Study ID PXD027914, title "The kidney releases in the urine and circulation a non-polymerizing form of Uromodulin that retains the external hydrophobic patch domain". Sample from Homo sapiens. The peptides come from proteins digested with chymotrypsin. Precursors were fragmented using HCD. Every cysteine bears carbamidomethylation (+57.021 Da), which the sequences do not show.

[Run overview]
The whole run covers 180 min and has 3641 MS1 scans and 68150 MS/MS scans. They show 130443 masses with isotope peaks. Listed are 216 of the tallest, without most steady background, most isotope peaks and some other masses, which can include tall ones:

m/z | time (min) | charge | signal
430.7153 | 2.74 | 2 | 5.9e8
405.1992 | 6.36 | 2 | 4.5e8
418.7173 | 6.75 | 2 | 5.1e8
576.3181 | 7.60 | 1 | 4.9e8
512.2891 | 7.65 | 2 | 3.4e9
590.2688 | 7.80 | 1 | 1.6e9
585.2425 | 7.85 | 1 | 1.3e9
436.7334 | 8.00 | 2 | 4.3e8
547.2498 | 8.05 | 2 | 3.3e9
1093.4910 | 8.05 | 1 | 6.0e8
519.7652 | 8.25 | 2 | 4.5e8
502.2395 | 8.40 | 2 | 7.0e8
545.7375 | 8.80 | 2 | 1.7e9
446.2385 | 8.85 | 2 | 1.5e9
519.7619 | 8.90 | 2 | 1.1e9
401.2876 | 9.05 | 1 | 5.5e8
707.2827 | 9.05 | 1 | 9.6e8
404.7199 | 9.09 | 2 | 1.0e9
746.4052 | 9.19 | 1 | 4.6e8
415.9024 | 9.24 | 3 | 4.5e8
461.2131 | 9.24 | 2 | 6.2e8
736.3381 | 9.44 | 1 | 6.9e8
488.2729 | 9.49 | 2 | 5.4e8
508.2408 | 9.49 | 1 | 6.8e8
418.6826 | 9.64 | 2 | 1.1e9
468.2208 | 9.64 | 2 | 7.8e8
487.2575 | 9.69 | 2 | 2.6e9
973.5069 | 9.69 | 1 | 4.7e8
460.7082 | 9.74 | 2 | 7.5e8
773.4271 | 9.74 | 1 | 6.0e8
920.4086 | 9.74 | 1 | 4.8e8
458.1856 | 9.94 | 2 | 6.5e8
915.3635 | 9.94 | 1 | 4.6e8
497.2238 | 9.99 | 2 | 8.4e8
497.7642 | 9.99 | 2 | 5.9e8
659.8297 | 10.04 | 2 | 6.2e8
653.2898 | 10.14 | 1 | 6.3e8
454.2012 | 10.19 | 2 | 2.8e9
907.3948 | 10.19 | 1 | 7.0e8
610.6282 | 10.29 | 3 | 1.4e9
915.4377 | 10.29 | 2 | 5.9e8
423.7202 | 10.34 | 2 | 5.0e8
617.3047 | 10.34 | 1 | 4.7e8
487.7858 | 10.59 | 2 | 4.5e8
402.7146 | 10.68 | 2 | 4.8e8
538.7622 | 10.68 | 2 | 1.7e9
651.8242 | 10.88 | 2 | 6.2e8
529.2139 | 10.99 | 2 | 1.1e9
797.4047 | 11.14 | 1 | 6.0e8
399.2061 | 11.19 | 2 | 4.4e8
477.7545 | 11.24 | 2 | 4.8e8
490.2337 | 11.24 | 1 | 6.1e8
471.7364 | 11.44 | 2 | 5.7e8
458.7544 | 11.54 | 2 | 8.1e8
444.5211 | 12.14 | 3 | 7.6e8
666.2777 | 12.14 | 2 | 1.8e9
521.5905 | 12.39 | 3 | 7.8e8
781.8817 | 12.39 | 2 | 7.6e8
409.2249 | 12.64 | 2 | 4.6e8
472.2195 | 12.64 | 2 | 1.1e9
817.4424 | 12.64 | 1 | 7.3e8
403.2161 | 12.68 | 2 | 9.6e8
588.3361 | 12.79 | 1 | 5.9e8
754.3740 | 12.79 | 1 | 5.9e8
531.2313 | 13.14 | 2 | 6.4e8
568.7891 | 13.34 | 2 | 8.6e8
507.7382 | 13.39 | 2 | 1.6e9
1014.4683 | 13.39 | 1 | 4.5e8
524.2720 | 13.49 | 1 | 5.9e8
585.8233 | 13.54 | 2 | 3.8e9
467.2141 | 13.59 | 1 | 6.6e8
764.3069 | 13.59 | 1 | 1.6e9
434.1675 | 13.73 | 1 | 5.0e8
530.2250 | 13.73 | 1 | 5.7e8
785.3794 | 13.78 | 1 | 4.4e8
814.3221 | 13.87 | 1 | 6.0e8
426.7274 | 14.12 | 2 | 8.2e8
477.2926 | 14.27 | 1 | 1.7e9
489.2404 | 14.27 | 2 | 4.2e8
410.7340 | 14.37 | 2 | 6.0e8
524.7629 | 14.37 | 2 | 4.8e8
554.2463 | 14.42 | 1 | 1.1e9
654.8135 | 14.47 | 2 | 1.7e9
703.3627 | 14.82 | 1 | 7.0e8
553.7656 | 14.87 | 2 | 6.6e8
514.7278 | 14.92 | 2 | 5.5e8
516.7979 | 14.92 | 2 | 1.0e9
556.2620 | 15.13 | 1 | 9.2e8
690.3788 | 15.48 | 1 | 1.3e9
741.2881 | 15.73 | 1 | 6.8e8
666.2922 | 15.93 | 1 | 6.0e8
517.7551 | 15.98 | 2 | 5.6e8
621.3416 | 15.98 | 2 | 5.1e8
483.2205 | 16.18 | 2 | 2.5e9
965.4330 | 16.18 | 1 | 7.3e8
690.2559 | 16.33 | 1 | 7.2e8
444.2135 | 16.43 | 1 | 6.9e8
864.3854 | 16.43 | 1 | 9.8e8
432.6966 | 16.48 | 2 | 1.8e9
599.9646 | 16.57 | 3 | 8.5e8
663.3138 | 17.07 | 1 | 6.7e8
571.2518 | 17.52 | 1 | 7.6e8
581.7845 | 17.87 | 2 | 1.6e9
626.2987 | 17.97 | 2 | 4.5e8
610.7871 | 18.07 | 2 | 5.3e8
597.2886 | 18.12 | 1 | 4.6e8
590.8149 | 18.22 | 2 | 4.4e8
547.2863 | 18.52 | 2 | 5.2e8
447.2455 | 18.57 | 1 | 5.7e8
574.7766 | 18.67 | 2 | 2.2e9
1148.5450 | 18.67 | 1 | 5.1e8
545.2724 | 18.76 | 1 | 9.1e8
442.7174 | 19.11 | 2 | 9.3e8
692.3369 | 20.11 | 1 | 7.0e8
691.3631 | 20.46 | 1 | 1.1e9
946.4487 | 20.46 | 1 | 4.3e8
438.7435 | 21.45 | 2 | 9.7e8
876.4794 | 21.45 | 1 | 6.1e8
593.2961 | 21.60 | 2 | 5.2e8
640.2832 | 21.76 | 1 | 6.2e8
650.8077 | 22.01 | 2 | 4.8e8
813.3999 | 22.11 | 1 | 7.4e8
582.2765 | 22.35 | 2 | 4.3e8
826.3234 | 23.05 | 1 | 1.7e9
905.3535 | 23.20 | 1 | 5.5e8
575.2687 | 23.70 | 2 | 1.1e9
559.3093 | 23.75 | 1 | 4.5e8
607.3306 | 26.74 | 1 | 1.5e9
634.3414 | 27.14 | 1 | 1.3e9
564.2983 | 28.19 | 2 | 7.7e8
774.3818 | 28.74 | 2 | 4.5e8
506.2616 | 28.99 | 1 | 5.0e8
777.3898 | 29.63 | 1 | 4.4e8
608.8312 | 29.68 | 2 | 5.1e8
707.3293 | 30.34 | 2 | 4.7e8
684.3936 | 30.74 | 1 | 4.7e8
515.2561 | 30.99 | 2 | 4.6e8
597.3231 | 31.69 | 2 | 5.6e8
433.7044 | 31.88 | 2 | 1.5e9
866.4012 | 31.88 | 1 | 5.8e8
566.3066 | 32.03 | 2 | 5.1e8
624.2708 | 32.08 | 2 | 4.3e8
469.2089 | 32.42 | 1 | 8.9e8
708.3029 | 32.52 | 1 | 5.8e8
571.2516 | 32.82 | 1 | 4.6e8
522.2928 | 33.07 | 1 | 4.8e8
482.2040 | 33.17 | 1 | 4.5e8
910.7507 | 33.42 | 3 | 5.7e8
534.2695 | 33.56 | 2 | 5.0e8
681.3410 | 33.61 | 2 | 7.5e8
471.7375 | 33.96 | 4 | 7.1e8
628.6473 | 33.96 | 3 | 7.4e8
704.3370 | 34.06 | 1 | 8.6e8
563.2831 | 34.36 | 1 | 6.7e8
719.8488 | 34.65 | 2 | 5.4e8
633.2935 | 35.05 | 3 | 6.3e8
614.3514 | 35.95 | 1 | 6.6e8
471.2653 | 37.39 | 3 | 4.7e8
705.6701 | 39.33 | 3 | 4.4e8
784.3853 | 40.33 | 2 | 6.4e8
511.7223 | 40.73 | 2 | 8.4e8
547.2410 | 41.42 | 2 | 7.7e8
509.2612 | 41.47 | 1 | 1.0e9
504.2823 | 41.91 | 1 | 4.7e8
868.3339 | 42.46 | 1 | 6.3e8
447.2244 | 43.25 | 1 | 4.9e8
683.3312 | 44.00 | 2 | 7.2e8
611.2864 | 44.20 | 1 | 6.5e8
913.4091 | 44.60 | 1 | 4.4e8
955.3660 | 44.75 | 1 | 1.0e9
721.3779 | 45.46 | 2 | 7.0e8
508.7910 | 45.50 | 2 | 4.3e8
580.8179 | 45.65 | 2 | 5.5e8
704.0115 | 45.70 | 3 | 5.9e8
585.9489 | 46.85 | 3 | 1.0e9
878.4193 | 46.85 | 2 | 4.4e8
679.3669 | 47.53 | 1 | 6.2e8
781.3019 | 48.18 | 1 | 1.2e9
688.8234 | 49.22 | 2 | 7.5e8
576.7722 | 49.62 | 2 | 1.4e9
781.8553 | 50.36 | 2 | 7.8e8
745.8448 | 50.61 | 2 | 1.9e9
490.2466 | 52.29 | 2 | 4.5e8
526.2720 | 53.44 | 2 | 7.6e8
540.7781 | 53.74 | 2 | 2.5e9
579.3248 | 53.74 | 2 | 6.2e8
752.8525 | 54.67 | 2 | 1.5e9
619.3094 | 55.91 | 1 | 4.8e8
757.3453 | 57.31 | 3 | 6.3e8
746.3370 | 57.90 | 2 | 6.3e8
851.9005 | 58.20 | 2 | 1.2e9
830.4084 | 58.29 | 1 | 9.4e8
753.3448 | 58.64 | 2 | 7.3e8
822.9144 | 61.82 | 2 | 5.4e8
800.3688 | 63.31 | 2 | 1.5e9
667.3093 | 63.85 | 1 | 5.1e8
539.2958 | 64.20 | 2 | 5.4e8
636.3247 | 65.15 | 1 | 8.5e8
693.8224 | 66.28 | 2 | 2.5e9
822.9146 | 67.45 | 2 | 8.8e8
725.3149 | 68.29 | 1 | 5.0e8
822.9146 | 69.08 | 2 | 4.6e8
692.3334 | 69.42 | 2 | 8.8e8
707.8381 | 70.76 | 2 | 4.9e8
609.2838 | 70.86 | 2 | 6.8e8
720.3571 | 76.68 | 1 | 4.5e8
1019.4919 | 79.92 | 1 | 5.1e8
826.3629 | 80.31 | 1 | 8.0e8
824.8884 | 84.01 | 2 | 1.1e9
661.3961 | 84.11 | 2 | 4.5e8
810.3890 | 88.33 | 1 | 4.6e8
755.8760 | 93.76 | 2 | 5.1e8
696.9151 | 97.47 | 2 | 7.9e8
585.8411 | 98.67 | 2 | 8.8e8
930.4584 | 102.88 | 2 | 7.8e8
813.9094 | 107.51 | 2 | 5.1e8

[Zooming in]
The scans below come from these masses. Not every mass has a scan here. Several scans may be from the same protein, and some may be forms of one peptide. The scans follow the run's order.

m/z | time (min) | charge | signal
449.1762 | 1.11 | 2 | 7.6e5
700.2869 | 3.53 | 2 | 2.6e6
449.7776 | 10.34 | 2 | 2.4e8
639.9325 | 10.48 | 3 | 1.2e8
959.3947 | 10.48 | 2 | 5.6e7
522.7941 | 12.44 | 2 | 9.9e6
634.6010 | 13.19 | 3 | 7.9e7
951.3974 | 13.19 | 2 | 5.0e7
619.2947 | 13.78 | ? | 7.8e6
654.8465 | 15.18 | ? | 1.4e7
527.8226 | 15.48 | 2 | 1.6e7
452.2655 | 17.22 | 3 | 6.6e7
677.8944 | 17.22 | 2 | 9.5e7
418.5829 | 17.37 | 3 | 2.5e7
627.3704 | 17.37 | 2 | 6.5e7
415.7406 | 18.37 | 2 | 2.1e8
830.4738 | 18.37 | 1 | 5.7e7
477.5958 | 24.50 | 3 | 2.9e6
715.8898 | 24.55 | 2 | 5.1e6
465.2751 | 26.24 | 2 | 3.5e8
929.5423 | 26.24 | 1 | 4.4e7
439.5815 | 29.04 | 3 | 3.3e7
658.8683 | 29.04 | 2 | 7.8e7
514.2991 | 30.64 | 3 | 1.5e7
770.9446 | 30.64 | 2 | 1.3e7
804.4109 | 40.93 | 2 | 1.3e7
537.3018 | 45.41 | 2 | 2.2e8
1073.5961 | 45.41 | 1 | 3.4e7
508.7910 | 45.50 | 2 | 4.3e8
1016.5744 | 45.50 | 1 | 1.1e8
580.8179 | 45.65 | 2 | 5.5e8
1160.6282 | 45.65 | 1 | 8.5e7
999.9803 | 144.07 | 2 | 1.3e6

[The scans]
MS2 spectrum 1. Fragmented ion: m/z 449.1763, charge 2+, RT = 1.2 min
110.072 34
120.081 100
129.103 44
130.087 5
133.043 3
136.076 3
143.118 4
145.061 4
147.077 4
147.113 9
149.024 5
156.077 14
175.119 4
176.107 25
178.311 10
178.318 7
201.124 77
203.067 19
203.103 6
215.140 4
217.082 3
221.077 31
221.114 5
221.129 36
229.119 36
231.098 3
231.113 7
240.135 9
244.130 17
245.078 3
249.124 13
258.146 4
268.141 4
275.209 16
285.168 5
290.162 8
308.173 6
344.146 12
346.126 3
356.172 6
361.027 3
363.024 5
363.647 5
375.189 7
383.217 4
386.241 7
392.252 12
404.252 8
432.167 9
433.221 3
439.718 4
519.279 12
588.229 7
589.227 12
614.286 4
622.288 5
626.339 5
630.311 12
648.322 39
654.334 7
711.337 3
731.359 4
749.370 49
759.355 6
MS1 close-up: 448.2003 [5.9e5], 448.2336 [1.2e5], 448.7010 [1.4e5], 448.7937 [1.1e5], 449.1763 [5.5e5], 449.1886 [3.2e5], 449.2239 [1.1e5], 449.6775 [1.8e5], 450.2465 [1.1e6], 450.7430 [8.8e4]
Assigned peaks: none
Peptide: no reliable match

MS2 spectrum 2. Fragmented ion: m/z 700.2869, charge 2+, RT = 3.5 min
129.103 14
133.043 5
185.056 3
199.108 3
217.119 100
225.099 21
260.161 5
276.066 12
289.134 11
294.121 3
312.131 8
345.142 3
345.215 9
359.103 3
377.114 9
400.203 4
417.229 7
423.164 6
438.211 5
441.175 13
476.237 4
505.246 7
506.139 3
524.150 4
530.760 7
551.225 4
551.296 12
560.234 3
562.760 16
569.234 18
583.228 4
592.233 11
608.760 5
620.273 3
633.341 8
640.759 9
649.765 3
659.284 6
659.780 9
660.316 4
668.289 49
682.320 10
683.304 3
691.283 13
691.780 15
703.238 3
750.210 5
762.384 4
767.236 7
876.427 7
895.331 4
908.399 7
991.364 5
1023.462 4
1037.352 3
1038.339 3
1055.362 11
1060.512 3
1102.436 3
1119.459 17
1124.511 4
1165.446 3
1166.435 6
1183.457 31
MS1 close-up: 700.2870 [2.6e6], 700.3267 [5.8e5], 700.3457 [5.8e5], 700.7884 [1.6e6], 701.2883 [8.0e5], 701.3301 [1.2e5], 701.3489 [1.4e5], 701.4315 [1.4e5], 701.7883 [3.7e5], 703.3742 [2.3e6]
Assigned peaks:
ion	m/z
a1+	133.043
y2-H2O+	199.108
y2+	217.119
b2+	276.066
internal KC	289.134
y3+	345.215
b3-H2O+	359.103
b3+	377.114
internal KCK	417.229
y4+	505.246
b4-H2O+	506.139
b4+	524.150
y9-CH4SO++	530.760
y9++	562.760
b9-H2O++	583.228
b9++	592.233
y10++	620.273
y5+	633.341
b10++	640.759
precursor-CH4SO++	668.289
precursor-H2O++	691.283
precursor-NH3++	691.780
b6-CH4SO+	703.238
b6-NH3+	750.210
y6+	762.384
b6+	767.236
y7+	876.427
b7+	895.331
b8-CH4SO+	991.364
y8+	1023.462
b8-H2O+	1037.352
b8-NH3+	1038.339
b8+	1055.362
y9-CH4SO+	1060.512
b9-CH4SO+	1119.459
y9+	1124.511
b9-H2O+	1165.446
b9-NH3+	1166.435
b9+	1183.457
Peptide: CDTM(+15.99)NEKCKPT
Reliability: 0.99
Protein: Uromodulin (UMOD, P07911)

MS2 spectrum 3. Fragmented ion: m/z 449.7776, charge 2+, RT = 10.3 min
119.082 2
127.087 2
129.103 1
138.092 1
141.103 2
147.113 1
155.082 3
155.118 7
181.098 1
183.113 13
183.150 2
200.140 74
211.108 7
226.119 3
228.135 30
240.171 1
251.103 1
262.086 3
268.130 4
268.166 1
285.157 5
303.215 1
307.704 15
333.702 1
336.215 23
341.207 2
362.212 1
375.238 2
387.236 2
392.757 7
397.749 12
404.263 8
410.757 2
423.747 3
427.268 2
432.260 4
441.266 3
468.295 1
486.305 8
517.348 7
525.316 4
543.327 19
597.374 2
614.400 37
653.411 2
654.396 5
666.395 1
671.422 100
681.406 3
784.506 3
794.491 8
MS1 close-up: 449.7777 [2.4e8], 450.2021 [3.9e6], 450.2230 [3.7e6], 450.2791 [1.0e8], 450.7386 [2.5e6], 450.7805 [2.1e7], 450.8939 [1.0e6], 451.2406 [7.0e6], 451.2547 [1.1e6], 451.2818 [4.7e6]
Assigned peaks:
ion	m/z
internal GP-CO	127.087
y1-H2O+	129.103
y1+	147.113
internal GP	155.082
a2+	200.140
b2-NH3+	211.108
b2+	228.135
b3-NH3+	268.130
internal LGP	268.166
b3+	285.157
y2+	303.215
y5++	307.704
y6++	336.215
y3-NH3+	387.236
y7++	392.757
y3+	404.263
precursor-NH3++	441.266
internal PITR	468.295
y4+	517.348
y5-NH3+	597.374
y5+	614.400
y6-H2O+	653.411
y6-NH3+	654.396
y6+	671.422
y7+	784.506
Peptide: NLGPITRK
Reliability: 0.99
Protein: Uromodulin (UMOD, P07911)

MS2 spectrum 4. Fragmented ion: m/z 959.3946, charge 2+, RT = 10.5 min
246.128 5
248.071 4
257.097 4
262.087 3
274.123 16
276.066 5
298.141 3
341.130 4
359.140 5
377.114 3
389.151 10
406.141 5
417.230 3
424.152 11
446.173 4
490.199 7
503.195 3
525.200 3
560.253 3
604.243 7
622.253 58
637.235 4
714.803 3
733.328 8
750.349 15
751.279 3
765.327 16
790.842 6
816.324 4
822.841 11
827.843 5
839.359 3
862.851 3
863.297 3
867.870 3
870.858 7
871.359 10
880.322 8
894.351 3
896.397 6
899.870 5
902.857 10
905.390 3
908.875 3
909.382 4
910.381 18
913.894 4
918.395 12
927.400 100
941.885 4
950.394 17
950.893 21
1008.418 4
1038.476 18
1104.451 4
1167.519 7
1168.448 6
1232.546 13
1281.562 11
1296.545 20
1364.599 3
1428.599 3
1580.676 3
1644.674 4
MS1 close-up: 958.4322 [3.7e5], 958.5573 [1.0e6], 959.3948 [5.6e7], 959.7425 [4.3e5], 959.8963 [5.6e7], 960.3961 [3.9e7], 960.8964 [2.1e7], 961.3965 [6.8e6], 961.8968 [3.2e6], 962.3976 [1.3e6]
Assigned peaks:
ion	m/z
a2+	246.128
internal CS	248.071
internal M(+15.99)N	262.087
b2+	274.123
internal CD	276.066
internal PTC-H2O	341.130
internal PTC	359.140
internal CDT	377.114
b3+	389.151
y4-H2O+	406.141
internal KCK	417.230
y4+	424.152
internal PTCS	446.173
b4+	490.199
internal PTCSG	503.195
y5+	525.200
y6-H2O+	604.243
y6+	622.253
b5+	637.235
y12++	714.803
y7-NH3+	733.328
y7+	750.349
b6+	751.279
y13++	765.327
y14-CH4SO++	790.842
b7-CH4SO+	816.324
y14++	822.841
b13++	827.843
b14-NH3++	862.851
b7-NH3+	863.297
y15-CH4SO++	870.858
b14++	871.359
b7+	880.322
y15-NH3++	894.351
b15++	899.870
y15++	902.857
y8+	910.381
precursor-CH4SO++	927.400
precursor-H2O++	950.394
precursor-NH3++	950.893
b8+	1008.418
y9+	1038.476
b9-CH4SO+	1104.451
y10+	1167.519
b9+	1168.448
b10-CH4SO+	1232.546
y11+	1281.562
b10+	1296.545
y12-CH4SO+	1364.599
y12+	1428.599
y14-CH4SO+	1580.676
y14+	1644.674
Peptide: LCDTM(+15.99)NEKCKPTCSGT
Reliability: 0.99
Protein: Uromodulin (UMOD, P07911)

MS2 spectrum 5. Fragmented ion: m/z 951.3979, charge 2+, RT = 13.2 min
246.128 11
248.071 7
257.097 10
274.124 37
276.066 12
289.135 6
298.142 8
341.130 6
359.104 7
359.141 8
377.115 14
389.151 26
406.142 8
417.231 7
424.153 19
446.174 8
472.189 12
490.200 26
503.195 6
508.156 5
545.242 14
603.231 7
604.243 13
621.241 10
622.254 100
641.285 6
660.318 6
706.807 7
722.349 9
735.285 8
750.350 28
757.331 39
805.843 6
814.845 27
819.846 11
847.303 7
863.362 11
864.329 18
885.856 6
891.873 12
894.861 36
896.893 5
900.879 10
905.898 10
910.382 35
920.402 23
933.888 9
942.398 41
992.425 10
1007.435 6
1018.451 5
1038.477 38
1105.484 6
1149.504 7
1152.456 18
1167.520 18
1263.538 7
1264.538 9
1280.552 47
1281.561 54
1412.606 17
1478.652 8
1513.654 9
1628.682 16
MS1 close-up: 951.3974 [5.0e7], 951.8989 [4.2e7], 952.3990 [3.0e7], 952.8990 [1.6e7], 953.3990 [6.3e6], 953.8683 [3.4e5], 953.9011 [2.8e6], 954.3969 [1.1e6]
Against scan 4, this peptide measures about 15.99 Da lighter. The peaks in common include scan 4's b4+, y4+, y6+, y7+, y8+, y9+, y10+ and y11+. Moved by the same mass: scan 4's b5+ to 621.241, b6+ to 735.285, b7+ to 864.329, b8+ to 992.425, b9+ to 1152.456.
Assigned peaks:
ion	m/z
a2+	246.128
internal CS	248.071
b2+	274.124
internal CD	276.066
internal KC	289.135
internal PTC-H2O	341.130
internal CDT-H2O	359.104
internal PTC	359.141
internal CDT	377.115
b3+	389.151
y4-H2O+	406.142
internal KCK	417.231
y4+	424.153
internal PTCS	446.174
b4-H2O+	472.189
b4+	490.200
internal PTCSG	503.195
internal CDTM	508.156
b5-H2O+	603.231
y6-H2O+	604.243
b5+	621.241
y6+	622.254
y11++	641.285
y12++	706.807
b6+	735.285
y7+	750.350
y13++	757.331
y14-H2O++	805.843
y14++	814.845
b13++	819.846
b7-NH3+	847.303
b14++	863.362
b7+	864.329
y15-H2O++	885.856
b15++	891.873
y15++	894.861
y8+	910.382
precursor-H2O++	942.398
b8+	992.425
y9+	1038.477
y10-H2O+	1149.504
b9+	1152.456
y10+	1167.520
y11-NH3+	1264.538
b10+	1280.552
y11+	1281.561
y12+	1412.606
b12+	1478.652
y13+	1513.654
y14+	1628.682
Peptide: LCDTMNEKCKPTCSGT
Reliability: 0.99
Protein: Uromodulin (UMOD, P07911)

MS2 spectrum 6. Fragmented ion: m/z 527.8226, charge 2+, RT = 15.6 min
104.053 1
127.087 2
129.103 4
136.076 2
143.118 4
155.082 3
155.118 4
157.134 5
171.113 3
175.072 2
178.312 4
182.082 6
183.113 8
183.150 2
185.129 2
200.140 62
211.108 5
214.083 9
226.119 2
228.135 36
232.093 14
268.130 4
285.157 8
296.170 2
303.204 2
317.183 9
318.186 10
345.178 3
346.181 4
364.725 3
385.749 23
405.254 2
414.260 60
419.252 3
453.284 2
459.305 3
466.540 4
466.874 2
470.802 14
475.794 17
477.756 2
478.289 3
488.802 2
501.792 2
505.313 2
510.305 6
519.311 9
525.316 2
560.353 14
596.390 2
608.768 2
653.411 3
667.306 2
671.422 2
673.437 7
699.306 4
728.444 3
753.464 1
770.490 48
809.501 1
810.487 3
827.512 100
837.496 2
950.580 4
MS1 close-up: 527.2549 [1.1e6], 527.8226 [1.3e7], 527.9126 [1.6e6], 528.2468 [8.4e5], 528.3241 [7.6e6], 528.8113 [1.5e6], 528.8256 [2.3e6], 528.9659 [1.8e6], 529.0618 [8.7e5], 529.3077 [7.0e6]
Relative to scan 3, the neutral mass is about 156.09 Da heavier. Shared peaks include scan 3's b2+ and b3+. Moved by the same mass: that scan's y1+ to 303.204 (y3+ here), y2+ to 459.305 (y4+ here), y3+ to 560.353 (y5+ here), y4+ to 673.437 (y6+ here), y5+ to 770.490 (y7+ here).
Assigned peaks:
ion	m/z
internal GP-CO	127.087
internal LG-CO	143.118
internal GP	155.082
internal LG	171.113
a2+	200.140
b2-NH3+	211.108
b2+	228.135
b3-NH3+	268.130
b3+	285.157
y3+	303.204
y7++	385.749
y8-H2O++	405.254
y8++	414.260
y4+	459.305
y9++	470.802
precursor-NH3++	519.311
y5+	560.353
internal PITRK	596.390
internal PITRKG	653.411
y6+	673.437
y7-NH3+	753.464
y7+	770.490
y8-H2O+	809.501
y8-NH3+	810.487
y8+	827.512
Peptide: NLGPITRKGV
Reliability: 0.99
Protein: Uromodulin (UMOD, P07911)

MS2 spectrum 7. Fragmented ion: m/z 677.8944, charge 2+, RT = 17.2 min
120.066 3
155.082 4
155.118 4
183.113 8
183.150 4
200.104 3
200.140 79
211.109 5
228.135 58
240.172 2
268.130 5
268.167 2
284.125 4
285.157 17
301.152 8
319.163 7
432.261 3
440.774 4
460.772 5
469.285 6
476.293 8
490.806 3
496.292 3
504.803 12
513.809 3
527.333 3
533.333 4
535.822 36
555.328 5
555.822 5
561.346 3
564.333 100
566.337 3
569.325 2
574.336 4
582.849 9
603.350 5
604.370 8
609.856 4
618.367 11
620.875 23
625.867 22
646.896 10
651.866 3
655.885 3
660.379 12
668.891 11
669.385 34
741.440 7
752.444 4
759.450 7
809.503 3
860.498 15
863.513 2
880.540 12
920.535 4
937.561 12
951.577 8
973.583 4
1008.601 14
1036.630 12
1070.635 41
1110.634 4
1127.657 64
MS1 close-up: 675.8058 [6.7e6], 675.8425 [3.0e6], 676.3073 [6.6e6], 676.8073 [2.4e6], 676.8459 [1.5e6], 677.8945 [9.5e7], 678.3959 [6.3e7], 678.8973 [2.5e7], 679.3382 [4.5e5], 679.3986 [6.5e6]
Relative to scan 6, this peptide measures about 300.14 Da heavier. The peaks in common include scan 6's b2+ and b3+. Moved by the same mass: that scan's y3+ to 603.350 (y6+ here), y4+ to 759.450 (y7+ here), y5+ to 860.498 (y8+ here), y6+ to 973.583 (y9+ here), y7+ to 1070.635 (y10+ here).
Assigned peaks:
ion	m/z
y1+	120.066
internal GP	155.082
internal QA	200.104
a2+	200.140
b2-NH3+	211.109
b2+	228.135
b3-NH3+	268.130
internal LGP	268.167
b3+	285.157
y3-H2O+	301.152
y3+	319.163
b8-NH3++	432.261
b8++	440.774
b9-NH3++	460.772
b9++	469.285
y10++	535.822
y11-H2O++	555.328
y11-NH3++	555.822
y11++	564.333
b11-NH3++	574.336
b11++	582.849
y6+	603.350
b12-NH3++	609.856
b12++	618.367
y12++	620.875
precursor-H2O++	668.891
precursor-NH3++	669.385
y7-H2O+	741.440
b7+	752.444
y7+	759.450
y8+	860.498
b8-NH3+	863.513
b8+	880.540
b9-NH3+	920.535
b9+	937.561
y9+	973.583
b10+	1036.630
y10+	1070.635
y11-NH3+	1110.634
y11+	1127.657
Peptide: NLGPITRKGVQAT
Reliability: 0.99
Protein: Uromodulin (UMOD, P07911)

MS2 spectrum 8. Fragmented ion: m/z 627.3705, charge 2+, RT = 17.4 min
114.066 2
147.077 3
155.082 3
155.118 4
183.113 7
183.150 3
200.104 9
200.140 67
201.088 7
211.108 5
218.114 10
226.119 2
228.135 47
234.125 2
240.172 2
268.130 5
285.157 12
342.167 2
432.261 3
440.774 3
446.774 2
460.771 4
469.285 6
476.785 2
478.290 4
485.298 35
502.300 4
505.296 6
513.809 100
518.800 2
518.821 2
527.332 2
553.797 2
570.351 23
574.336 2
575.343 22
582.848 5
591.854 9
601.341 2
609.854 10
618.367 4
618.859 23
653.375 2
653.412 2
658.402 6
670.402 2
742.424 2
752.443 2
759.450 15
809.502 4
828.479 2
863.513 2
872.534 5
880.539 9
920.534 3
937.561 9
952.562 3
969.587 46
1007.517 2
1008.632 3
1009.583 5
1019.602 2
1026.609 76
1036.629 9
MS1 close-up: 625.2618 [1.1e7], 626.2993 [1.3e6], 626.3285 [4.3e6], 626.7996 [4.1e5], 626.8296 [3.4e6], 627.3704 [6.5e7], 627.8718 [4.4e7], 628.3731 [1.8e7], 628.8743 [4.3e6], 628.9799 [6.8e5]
Against scan 7, the neutral mass is about 101.05 Da lighter. Recurring here: scan 7's b3+, b7+, b8+, b8++, b9+, b9++, b10+ and b11++. Shifted by that mass: that scan's y3+ to 218.114 (y2+ here), y6+ to 502.300 (y5+ here), y7+ to 658.402 (y6+ here), y8+ to 759.450 (y7+ here), y9+ to 872.534 (y8+ here).
Assigned peaks:
ion	m/z
internal GP	155.082
y2-H2O+	200.104
a2+	200.140
y2-NH3+	201.088
b2-NH3+	211.108
y2+	218.114
b2+	228.135
b3-NH3+	268.130
b3+	285.157
b8-NH3++	432.261
b8++	440.774
b9-NH3++	460.771
b9++	469.285
y9-NH3++	476.785
y9++	485.298
y5+	502.300
y10-NH3++	505.296
y10++	513.809
b10++	518.821
y11++	570.351
b11-NH3++	574.336
b11++	582.848
precursor-H2O++	618.367
precursor-NH3++	618.859
internal PITRKG	653.412
y6+	658.402
y7-NH3+	742.424
b7+	752.443
y7+	759.450
b8-NH3+	863.513
y8+	872.534
b8+	880.539
b9-NH3+	920.534
b9+	937.561
y9-NH3+	952.562
y9+	969.587
a10+	1008.632
y10-NH3+	1009.583
b10-NH3+	1019.602
y10+	1026.609
b10+	1036.629
Peptide: NLGPITRKGVQA
Reliability: 0.99
Protein: Uromodulin (UMOD, P07911)

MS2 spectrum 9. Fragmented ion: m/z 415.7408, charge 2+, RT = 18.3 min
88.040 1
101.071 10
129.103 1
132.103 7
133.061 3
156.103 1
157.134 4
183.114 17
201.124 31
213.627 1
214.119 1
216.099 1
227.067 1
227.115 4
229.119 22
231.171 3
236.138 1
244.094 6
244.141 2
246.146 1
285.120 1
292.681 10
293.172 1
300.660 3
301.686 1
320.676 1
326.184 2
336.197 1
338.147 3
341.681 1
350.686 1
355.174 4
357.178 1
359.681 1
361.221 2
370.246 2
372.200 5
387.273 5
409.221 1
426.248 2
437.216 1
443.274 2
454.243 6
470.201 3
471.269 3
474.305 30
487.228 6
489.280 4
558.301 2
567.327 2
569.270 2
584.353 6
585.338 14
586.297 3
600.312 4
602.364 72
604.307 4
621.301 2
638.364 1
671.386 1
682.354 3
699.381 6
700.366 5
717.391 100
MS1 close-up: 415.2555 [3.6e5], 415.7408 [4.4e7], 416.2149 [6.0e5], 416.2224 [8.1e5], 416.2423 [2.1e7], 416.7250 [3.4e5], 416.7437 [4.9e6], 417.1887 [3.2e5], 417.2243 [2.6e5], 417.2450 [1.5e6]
Assigned peaks:
ion	m/z
imm(D)	88.040
imm(Q)	101.071
y1+	132.103
a2+	201.124
internal QS	216.099
b2+	229.119
y2+	231.171
internal DQ	244.094
internal SR	244.141
y5-H2O++	292.681
y5-NH3++	293.172
b5++	300.660
y5++	301.686
b6-NH3++	341.681
y6-NH3++	350.686
b3+	357.178
y3-NH3+	370.246
internal QSR	372.200
y3+	387.273
internal QSRV	471.269
y4+	474.305
internal DQSR	487.228
y5-H2O+	584.353
y5-NH3+	585.338
b5+	600.312
y5+	602.364
a6+	671.386
b6-NH3+	682.354
b6+	699.381
y6-NH3+	700.366
y6+	717.391
Peptide: IDQSRVL
Reliability: 0.99
Protein: Uromodulin (UMOD, P07911)

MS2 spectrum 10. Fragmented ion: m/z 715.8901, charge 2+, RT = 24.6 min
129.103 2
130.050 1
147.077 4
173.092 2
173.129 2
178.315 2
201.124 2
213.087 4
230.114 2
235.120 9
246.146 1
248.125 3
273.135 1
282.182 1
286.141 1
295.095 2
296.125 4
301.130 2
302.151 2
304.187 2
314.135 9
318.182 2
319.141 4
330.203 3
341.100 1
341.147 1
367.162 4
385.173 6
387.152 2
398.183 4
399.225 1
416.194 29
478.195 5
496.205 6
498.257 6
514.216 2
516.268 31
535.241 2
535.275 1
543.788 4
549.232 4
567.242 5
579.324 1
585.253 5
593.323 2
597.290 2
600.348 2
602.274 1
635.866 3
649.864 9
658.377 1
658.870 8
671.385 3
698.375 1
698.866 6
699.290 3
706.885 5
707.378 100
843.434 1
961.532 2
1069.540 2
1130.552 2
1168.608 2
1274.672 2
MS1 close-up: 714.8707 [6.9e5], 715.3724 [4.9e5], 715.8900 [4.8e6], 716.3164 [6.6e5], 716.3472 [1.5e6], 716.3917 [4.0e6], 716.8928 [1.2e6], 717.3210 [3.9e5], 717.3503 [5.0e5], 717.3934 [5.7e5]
Assigned peaks:
ion	m/z
y2+	246.146
b10-NH3++	535.275
b10++	543.788
b11++	593.323
b6+	600.348
b12++	649.864
precursor-H2O++	706.885
precursor-NH3++	707.378
b8+	843.434
b10-NH3+	1069.540
b11-NH3+	1168.608
y12+	1274.672
Peptide: RSGSVIDQSRVLN
Reliability: 0.90
Protein: Uromodulin (UMOD, P07911)

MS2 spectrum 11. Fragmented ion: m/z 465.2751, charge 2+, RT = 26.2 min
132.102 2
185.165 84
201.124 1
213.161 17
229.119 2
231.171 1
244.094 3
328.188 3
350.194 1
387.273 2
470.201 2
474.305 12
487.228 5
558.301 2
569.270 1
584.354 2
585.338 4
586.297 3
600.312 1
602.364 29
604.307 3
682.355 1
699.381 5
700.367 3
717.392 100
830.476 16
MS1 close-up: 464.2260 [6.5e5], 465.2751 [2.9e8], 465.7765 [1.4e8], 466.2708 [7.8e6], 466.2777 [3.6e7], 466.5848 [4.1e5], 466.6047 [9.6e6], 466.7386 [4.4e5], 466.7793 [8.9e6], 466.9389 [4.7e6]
Against scan 9, the neutral mass is about 99.07 Da heavier. Shared peaks include that scan's y1+, y2+, y3+, y4+, y5+ and y6+. Moved by the same mass, divided by the ion's charge: that scan's b2+ to 328.188 (b3+ here), b5+ to 699.381 (b6+ here), b5++ to 350.194 (b6++ here).
Assigned peaks:
ion	m/z
y1+	132.102
a2+	185.165
internal ID-CO	201.124
b2+	213.161
internal ID	229.119
y2+	231.171
internal DQ	244.094
b3+	328.188
b6++	350.194
y3+	387.273
y4+	474.305
internal DQSR	487.228
y5-H2O+	584.354
y5-NH3+	585.338
y5+	602.364
b6-NH3+	682.355
b6+	699.381
y6-NH3+	700.367
y6+	717.392
y7+	830.476
Peptide: VIDQSRVL
Reliability: 0.99
Protein: Uromodulin (UMOD, P07911)

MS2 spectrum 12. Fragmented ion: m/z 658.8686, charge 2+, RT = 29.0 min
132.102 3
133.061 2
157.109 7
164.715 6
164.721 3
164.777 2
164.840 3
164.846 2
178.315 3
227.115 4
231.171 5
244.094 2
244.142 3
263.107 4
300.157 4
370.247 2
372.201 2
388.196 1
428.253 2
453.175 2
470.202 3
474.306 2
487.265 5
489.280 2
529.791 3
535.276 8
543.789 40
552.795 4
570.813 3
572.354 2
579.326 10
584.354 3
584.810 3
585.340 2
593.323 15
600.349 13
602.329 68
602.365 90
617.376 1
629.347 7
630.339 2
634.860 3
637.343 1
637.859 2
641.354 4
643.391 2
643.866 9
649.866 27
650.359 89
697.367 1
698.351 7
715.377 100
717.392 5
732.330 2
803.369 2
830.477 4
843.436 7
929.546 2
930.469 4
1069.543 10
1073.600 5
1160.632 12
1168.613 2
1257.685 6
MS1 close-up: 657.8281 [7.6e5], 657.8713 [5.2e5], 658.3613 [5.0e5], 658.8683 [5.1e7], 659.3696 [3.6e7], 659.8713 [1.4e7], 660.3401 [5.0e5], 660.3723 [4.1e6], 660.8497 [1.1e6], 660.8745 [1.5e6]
Relative to scan 10, the neutral mass is about 114.04 Da lighter. Recurring here: that scan's b6+, b8+, b10++ and b11++. Shifted by that mass: that scan's y2+ to 132.102 (y1+ here), y12+ to 1160.632 (y11+ here).
Assigned peaks:
ion	m/z
y1+	132.102
b2-NH3+	227.115
y2+	231.171
internal DQ	244.094
b2+	244.142
y3-NH3+	370.247
internal QSR	372.201
b4+	388.196
y4+	474.306
b5+	487.265
b10-NH3++	535.276
b10++	543.789
a6+	572.354
y5-H2O+	584.354
b11-NH3++	584.810
y5-NH3+	585.340
b11++	593.323
b6+	600.349
y5+	602.365
precursor-H2O++	649.866
precursor-NH3++	650.359
b7-H2O+	697.367
b7-NH3+	698.351
b7+	715.377
y6+	717.392
y7+	830.477
b8+	843.436
y8+	929.546
b9+	930.469
b10-NH3+	1069.543
y10+	1073.600
y11+	1160.632
b11-NH3+	1168.613
Peptide: RSGSVIDQSRVL
Reliability: 0.99
Protein: Uromodulin (UMOD, P07911)

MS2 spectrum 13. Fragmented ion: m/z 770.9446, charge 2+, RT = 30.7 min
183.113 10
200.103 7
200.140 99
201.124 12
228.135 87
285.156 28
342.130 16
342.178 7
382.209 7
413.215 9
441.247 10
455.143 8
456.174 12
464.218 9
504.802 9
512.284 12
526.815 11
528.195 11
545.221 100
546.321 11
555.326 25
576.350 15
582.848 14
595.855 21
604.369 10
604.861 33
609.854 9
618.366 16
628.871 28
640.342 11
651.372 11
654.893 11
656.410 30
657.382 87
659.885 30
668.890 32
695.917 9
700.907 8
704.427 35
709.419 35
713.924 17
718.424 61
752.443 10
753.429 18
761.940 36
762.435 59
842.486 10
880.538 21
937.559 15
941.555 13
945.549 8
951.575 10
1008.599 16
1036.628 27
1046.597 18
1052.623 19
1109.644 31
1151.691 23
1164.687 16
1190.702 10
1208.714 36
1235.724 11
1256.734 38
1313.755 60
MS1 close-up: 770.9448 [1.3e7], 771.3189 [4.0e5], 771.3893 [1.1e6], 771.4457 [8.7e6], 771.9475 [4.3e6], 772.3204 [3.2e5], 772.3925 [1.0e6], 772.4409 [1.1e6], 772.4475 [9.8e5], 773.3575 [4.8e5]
Compared with scan 7, the neutral mass is about 186.10 Da heavier. Shared peaks include scan 7's b2+, b3+, b7+, b8+, b9+, b10+, b11++ and b12++. Moved by the same mass, divided by the ion's charge: scan 7's y7+ to 945.549 (y9+ here), y8+ to 1046.597 (y10+ here), y10+ to 1256.734 (y12+ here), y10++ to 628.871 (y12++ here), y11+ to 1313.755 (y13+ here).
Assigned peaks:
ion	m/z
internal TV-H2O	183.113
internal QA	200.103
a2+	200.140
internal TV	201.124
b2+	228.135
b3+	285.156
b4+	382.209
b11++	582.848
b12-NH3++	609.854
b12++	618.366
y12++	628.871
y13++	657.382
b13-H2O++	659.885
b13++	668.890
b14-H2O++	709.419
y14++	713.924
b14++	718.424
b7+	752.443
precursor-H2O++	761.940
precursor-NH3++	762.435
b8+	880.538
b9+	937.559
y9+	945.549
b10+	1036.628
y10+	1046.597
b11+	1164.687
b12+	1235.724
y12+	1256.734
y13+	1313.755
Peptide: NLGPITRKGVQATVS
Reliability: 0.99
Protein: Uromodulin (UMOD, P07911)

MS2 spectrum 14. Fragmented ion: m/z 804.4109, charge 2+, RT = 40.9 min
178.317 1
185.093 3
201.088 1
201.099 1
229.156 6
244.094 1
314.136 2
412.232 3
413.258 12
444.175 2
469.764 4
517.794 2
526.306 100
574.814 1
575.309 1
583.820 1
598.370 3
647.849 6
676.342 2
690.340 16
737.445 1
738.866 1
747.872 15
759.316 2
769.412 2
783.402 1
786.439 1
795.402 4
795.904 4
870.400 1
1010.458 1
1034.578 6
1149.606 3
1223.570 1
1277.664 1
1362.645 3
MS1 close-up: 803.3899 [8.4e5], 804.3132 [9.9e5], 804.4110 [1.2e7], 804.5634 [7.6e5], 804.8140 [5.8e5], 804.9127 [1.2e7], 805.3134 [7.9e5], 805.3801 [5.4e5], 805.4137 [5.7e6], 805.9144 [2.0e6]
Assigned peaks:
ion	m/z
b2+	185.093
internal AE	201.088
y2+	229.156
internal QD	244.094
b3+	314.136
y8++	413.258
internal AEQD	444.175
y10-NH3++	517.794
y10++	526.306
y11-H2O++	574.814
y11-NH3++	575.309
y11++	583.820
y6+	598.370
y12++	647.849
b13++	690.340
y7-NH3+	737.445
b14++	738.866
precursor-H2O++	795.402
precursor-NH3++	795.904
b9+	1010.458
y10-NH3+	1034.578
y11-NH3+	1149.606
b12+	1223.570
y12-NH3+	1277.664
b13-NH3+	1362.645
Peptide: (+42.01)-AAEQDPEARAAARPL
Reliability: 0.99
Protein: Nicotinate phosphoribosyltransferase (NAPRT, Q6XQN6)

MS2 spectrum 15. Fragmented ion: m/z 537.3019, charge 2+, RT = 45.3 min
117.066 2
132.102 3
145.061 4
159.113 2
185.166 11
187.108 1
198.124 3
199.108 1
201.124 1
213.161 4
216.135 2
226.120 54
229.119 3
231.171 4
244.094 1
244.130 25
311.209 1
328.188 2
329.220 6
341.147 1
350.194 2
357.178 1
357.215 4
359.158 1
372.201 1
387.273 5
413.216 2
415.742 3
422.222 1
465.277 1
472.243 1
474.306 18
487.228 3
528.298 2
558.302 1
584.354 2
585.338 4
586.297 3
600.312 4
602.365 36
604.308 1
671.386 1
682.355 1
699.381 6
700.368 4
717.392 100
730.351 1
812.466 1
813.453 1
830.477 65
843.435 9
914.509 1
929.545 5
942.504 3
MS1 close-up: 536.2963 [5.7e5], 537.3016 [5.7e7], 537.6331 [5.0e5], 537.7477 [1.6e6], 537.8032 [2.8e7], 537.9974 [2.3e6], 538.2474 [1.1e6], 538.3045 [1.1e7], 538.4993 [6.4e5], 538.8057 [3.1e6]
Compared with scan 11, this peptide measures about 144.05 Da heavier. Shared peaks include that scan's y1+, y2+, y3+, y4+, y5+, y6+ and y7+. Moved by the same mass, divided by the ion's charge: that scan's b2+ to 357.215 (b4+ here), b3+ to 472.243 (b5+ here), b6+ to 843.435 (b8+ here), b6++ to 422.222 (b8++ here).
Assigned peaks:
ion	m/z
a2+	117.066
y1+	132.102
b2+	145.061
internal SV-CO	159.113
internal SV	187.108
internal ID-CO	201.124
y2-H2O+	213.161
a3+	216.135
b3-H2O+	226.120
internal ID	229.119
y2+	231.171
internal DQ	244.094
b3+	244.130
internal VID	328.188
a4+	329.220
y6-H2O++	350.194
internal IDQ	357.178
b4+	357.215
internal QSR	372.201
y3+	387.273
b8-H2O++	413.216
y7++	415.742
b8++	422.222
y8++	465.277
b5+	472.243
y4+	474.306
internal DQSR	487.228
precursor-H2O++	528.298
y5-H2O+	584.354
y5-NH3+	585.338
y5+	602.365
y6-H2O+	699.381
y6-NH3+	700.368
y6+	717.392
y7-H2O+	812.466
y7-NH3+	813.453
y7+	830.477
b8+	843.435
a9+	914.509
y8+	929.545
b9+	942.504
Peptide: GSVIDQSRVL
Reliability: 0.99
Protein: Uromodulin (UMOD, P07911)

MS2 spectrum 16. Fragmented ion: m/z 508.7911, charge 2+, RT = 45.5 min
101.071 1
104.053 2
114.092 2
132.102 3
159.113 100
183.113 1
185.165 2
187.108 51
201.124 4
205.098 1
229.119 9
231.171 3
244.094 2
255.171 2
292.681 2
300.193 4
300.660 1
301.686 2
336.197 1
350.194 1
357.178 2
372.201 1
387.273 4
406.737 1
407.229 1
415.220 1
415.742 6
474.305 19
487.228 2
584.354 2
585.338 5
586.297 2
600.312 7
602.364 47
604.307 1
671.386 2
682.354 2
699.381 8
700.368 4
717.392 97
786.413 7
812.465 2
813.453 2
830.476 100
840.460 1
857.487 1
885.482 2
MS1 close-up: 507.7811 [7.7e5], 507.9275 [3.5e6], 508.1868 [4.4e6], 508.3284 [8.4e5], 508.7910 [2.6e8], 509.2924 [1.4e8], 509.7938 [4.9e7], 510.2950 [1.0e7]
Relative to scan 15, this peptide measures about 57.02 Da lighter. The peaks in common include scan 15's y1+, y2+, y3+, y4+, y5+, y6+, y7+ and y7++. Shifted by that mass: that scan's b3+ to 187.108 (b2+ here), b4+ to 300.193 (b3+ here), b5+ to 415.220 (b4+ here), b8+ to 786.413 (b7+ here), b9+ to 885.482 (b8+ here).
Assigned peaks:
ion	m/z
imm(Q)	101.071
y1-H2O+	114.092
y1+	132.102
a2+	159.113
b2+	187.108
internal ID-CO	201.124
internal ID	229.119
y2+	231.171
internal DQ	244.094
y5-H2O++	292.681
b3+	300.193
y5++	301.686
y6-H2O++	350.194
internal IDQ	357.178
internal QSR	372.201
y3+	387.273
y7-H2O++	406.737
y7-NH3++	407.229
b4+	415.220
y7++	415.742
y4+	474.305
internal DQSR	487.228
y5-H2O+	584.354
y5-NH3+	585.338
y5+	602.364
y6-H2O+	699.381
y6-NH3+	700.368
y6+	717.392
b7+	786.413
y7-H2O+	812.465
y7-NH3+	813.453
y7+	830.476
a8+	857.487
b8+	885.482
Peptide: SVIDQSRVL
Reliability: 0.99
Protein: Uromodulin (UMOD, P07911)

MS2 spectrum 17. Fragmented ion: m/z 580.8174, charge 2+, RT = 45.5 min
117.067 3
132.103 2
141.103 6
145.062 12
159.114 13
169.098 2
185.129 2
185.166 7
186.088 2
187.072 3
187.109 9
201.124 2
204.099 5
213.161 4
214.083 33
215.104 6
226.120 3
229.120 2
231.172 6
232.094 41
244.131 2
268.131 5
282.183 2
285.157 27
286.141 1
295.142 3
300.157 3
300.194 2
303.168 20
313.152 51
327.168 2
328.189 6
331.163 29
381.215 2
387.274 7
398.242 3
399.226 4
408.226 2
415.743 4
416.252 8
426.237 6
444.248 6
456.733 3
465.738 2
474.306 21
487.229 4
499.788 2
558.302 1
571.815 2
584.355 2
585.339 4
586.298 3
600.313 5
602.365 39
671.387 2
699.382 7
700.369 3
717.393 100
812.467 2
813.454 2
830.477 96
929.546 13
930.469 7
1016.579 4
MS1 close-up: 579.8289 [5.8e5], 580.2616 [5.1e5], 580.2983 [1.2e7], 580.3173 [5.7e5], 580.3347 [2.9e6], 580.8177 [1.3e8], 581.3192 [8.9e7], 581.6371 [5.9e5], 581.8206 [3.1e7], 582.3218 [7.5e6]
Compared with scan 15, the neutral mass is about 87.03 Da heavier. The peaks in common include scan 15's y2+, y3+, y4+, y5+, y6+, y7+, y7++ and y8+. Moved by the same mass, divided by the ion's charge: scan 15's b2+ to 232.094 (b3+ here), b3+ to 331.163 (b4+ here), b4+ to 444.248 (b5+ here), b8+ to 930.469 (b9+ here), b8++ to 465.738 (b9++ here).
Assigned peaks:
ion	m/z
a2+	117.067
y1+	132.103
b2+	145.062
internal SV-CO	159.114
internal SV-H2O	169.098
internal SV	187.109
internal ID-CO	201.124
a3+	204.099
y2-H2O+	213.161
b3-H2O+	214.083
internal GSV-H2O	226.120
internal ID	229.120
y2+	231.172
b3+	232.094
internal GSV	244.131
internal SVI-H2O	282.183
internal SVI	300.194
a4+	303.168
b4-H2O+	313.152
internal VID	328.189
b4+	331.163
y3+	387.274
y7++	415.743
a5+	416.252
b5-H2O+	426.237
b5+	444.248
b9-H2O++	456.733
b9++	465.738
y4+	474.306
internal DQSR	487.229
y9-H2O++	499.788
precursor-H2O++	571.815
y5-H2O+	584.355
y5-NH3+	585.339
y5+	602.365
y6-H2O+	699.382
y6-NH3+	700.369
y6+	717.393
y7-H2O+	812.467
y7-NH3+	813.454
y7+	830.477
y8+	929.546
b9+	930.469
y9+	1016.579
Peptide: SGSVIDQSRVL
Reliability: 0.99
Protein: Uromodulin (UMOD, P07911)

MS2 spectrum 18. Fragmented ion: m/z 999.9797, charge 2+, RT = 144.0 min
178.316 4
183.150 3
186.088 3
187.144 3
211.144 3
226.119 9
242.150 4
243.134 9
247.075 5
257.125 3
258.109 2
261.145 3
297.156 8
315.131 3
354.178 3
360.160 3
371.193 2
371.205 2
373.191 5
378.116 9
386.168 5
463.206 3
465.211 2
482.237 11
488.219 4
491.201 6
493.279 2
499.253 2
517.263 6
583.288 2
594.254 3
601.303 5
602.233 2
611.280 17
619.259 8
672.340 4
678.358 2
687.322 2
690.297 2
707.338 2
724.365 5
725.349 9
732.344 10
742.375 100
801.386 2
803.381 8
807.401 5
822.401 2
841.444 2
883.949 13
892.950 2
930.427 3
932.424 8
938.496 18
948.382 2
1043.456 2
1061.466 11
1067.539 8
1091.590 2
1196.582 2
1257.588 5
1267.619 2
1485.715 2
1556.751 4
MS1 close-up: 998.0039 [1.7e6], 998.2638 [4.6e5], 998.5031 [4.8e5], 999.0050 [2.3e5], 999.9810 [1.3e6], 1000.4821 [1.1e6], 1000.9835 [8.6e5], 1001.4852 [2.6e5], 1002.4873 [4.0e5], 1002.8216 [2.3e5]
Assigned peaks:
ion	m/z
internal GQ	186.088
internal PQ	226.119
internal LQ	242.150
y2-H2O+	243.134
b2+	247.075
internal QAG	257.125
internal QE	258.109
y2+	261.145
internal PQA	297.156
internal GQE	315.131
internal PQAG	354.178
internal DML	360.160
y3-H2O+	371.193
internal MLQ	373.191
b3+	378.116
internal AGQE	386.168
a4+	463.206
internal PQAGQ	482.237
internal DMLQ	488.219
b4+	491.201
internal PVPQA	493.279
y5-H2O+	499.253
y5+	517.263
b5-NH3+	602.233
internal PQAGQE	611.280
b5+	619.259
y7-H2O+	724.365
y7-NH3+	725.349
b6+	732.344
y7+	742.375
b7+	803.381
y8+	841.444
b8+	932.424
y9+	938.496
b9-H2O+	1043.456
b9+	1061.466
y10+	1067.539
y11+	1196.582
b11+	1257.588
y12+	1267.619
Peptide: MDMLQLAEEPVPQAGQEL
Reliability: 0.99
Protein: Nicotinate phosphoribosyltransferase (NAPRT, Q6XQN6)

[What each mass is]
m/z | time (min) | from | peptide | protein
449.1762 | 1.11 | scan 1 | unknown | -
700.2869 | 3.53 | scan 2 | CDTM(+15.99)NEKCKPT | UMOD
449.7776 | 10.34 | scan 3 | NLGPITRK | UMOD
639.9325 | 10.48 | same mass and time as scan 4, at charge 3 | LCDTM(+15.99)NEKCKPTCSGT | UMOD
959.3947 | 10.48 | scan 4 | LCDTM(+15.99)NEKCKPTCSGT | UMOD
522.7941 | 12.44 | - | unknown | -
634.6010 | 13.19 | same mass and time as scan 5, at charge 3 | LCDTMNEKCKPTCSGT | UMOD
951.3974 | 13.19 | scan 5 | LCDTMNEKCKPTCSGT | UMOD
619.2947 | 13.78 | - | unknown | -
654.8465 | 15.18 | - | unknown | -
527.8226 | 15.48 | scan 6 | NLGPITRKGV | UMOD
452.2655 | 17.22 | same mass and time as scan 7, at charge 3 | NLGPITRKGVQAT | UMOD
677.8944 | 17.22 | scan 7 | NLGPITRKGVQAT | UMOD
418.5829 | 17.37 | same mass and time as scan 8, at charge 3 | NLGPITRKGVQA | UMOD
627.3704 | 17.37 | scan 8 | NLGPITRKGVQA | UMOD
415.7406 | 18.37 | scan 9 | IDQSRVL | UMOD
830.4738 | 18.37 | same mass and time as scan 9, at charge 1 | IDQSRVL | UMOD
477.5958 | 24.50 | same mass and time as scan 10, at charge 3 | RSGSVIDQSRVLN | UMOD
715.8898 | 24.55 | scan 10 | RSGSVIDQSRVLN | UMOD
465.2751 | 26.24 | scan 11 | VIDQSRVL | UMOD
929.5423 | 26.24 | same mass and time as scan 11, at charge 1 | VIDQSRVL | UMOD
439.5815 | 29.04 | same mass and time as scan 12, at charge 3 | RSGSVIDQSRVL | UMOD
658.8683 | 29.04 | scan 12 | RSGSVIDQSRVL | UMOD
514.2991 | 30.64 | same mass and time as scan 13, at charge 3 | NLGPITRKGVQATVS | UMOD
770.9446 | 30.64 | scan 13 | NLGPITRKGVQATVS | UMOD
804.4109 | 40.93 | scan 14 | (+42.01)-AAEQDPEARAAARPL | NAPRT
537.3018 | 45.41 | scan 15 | GSVIDQSRVL | UMOD
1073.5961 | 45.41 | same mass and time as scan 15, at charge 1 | GSVIDQSRVL | UMOD
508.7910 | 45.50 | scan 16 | SVIDQSRVL | UMOD
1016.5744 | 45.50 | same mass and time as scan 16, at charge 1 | SVIDQSRVL | UMOD
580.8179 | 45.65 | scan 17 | SGSVIDQSRVL | UMOD
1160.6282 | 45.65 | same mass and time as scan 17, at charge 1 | SGSVIDQSRVL | UMOD
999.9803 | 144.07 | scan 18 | MDMLQLAEEPVPQAGQEL | NAPRT

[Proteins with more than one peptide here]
- Scans 2, 3, 4, 5, 6, 7, 8, 9, 10, 11, 12, 13, 15, 16 and 17: 14 peptides of Uromodulin (UMOD, P07911). These scans cover residues 570-585 and 588-614 of its 640 residues.
- Scans 14 and 18: 2 peptides of Nicotinate phosphoribosyltransferase (NAPRT, Q6XQN6). These scans cover residues 2-16 and 435-452 of its 538 residues.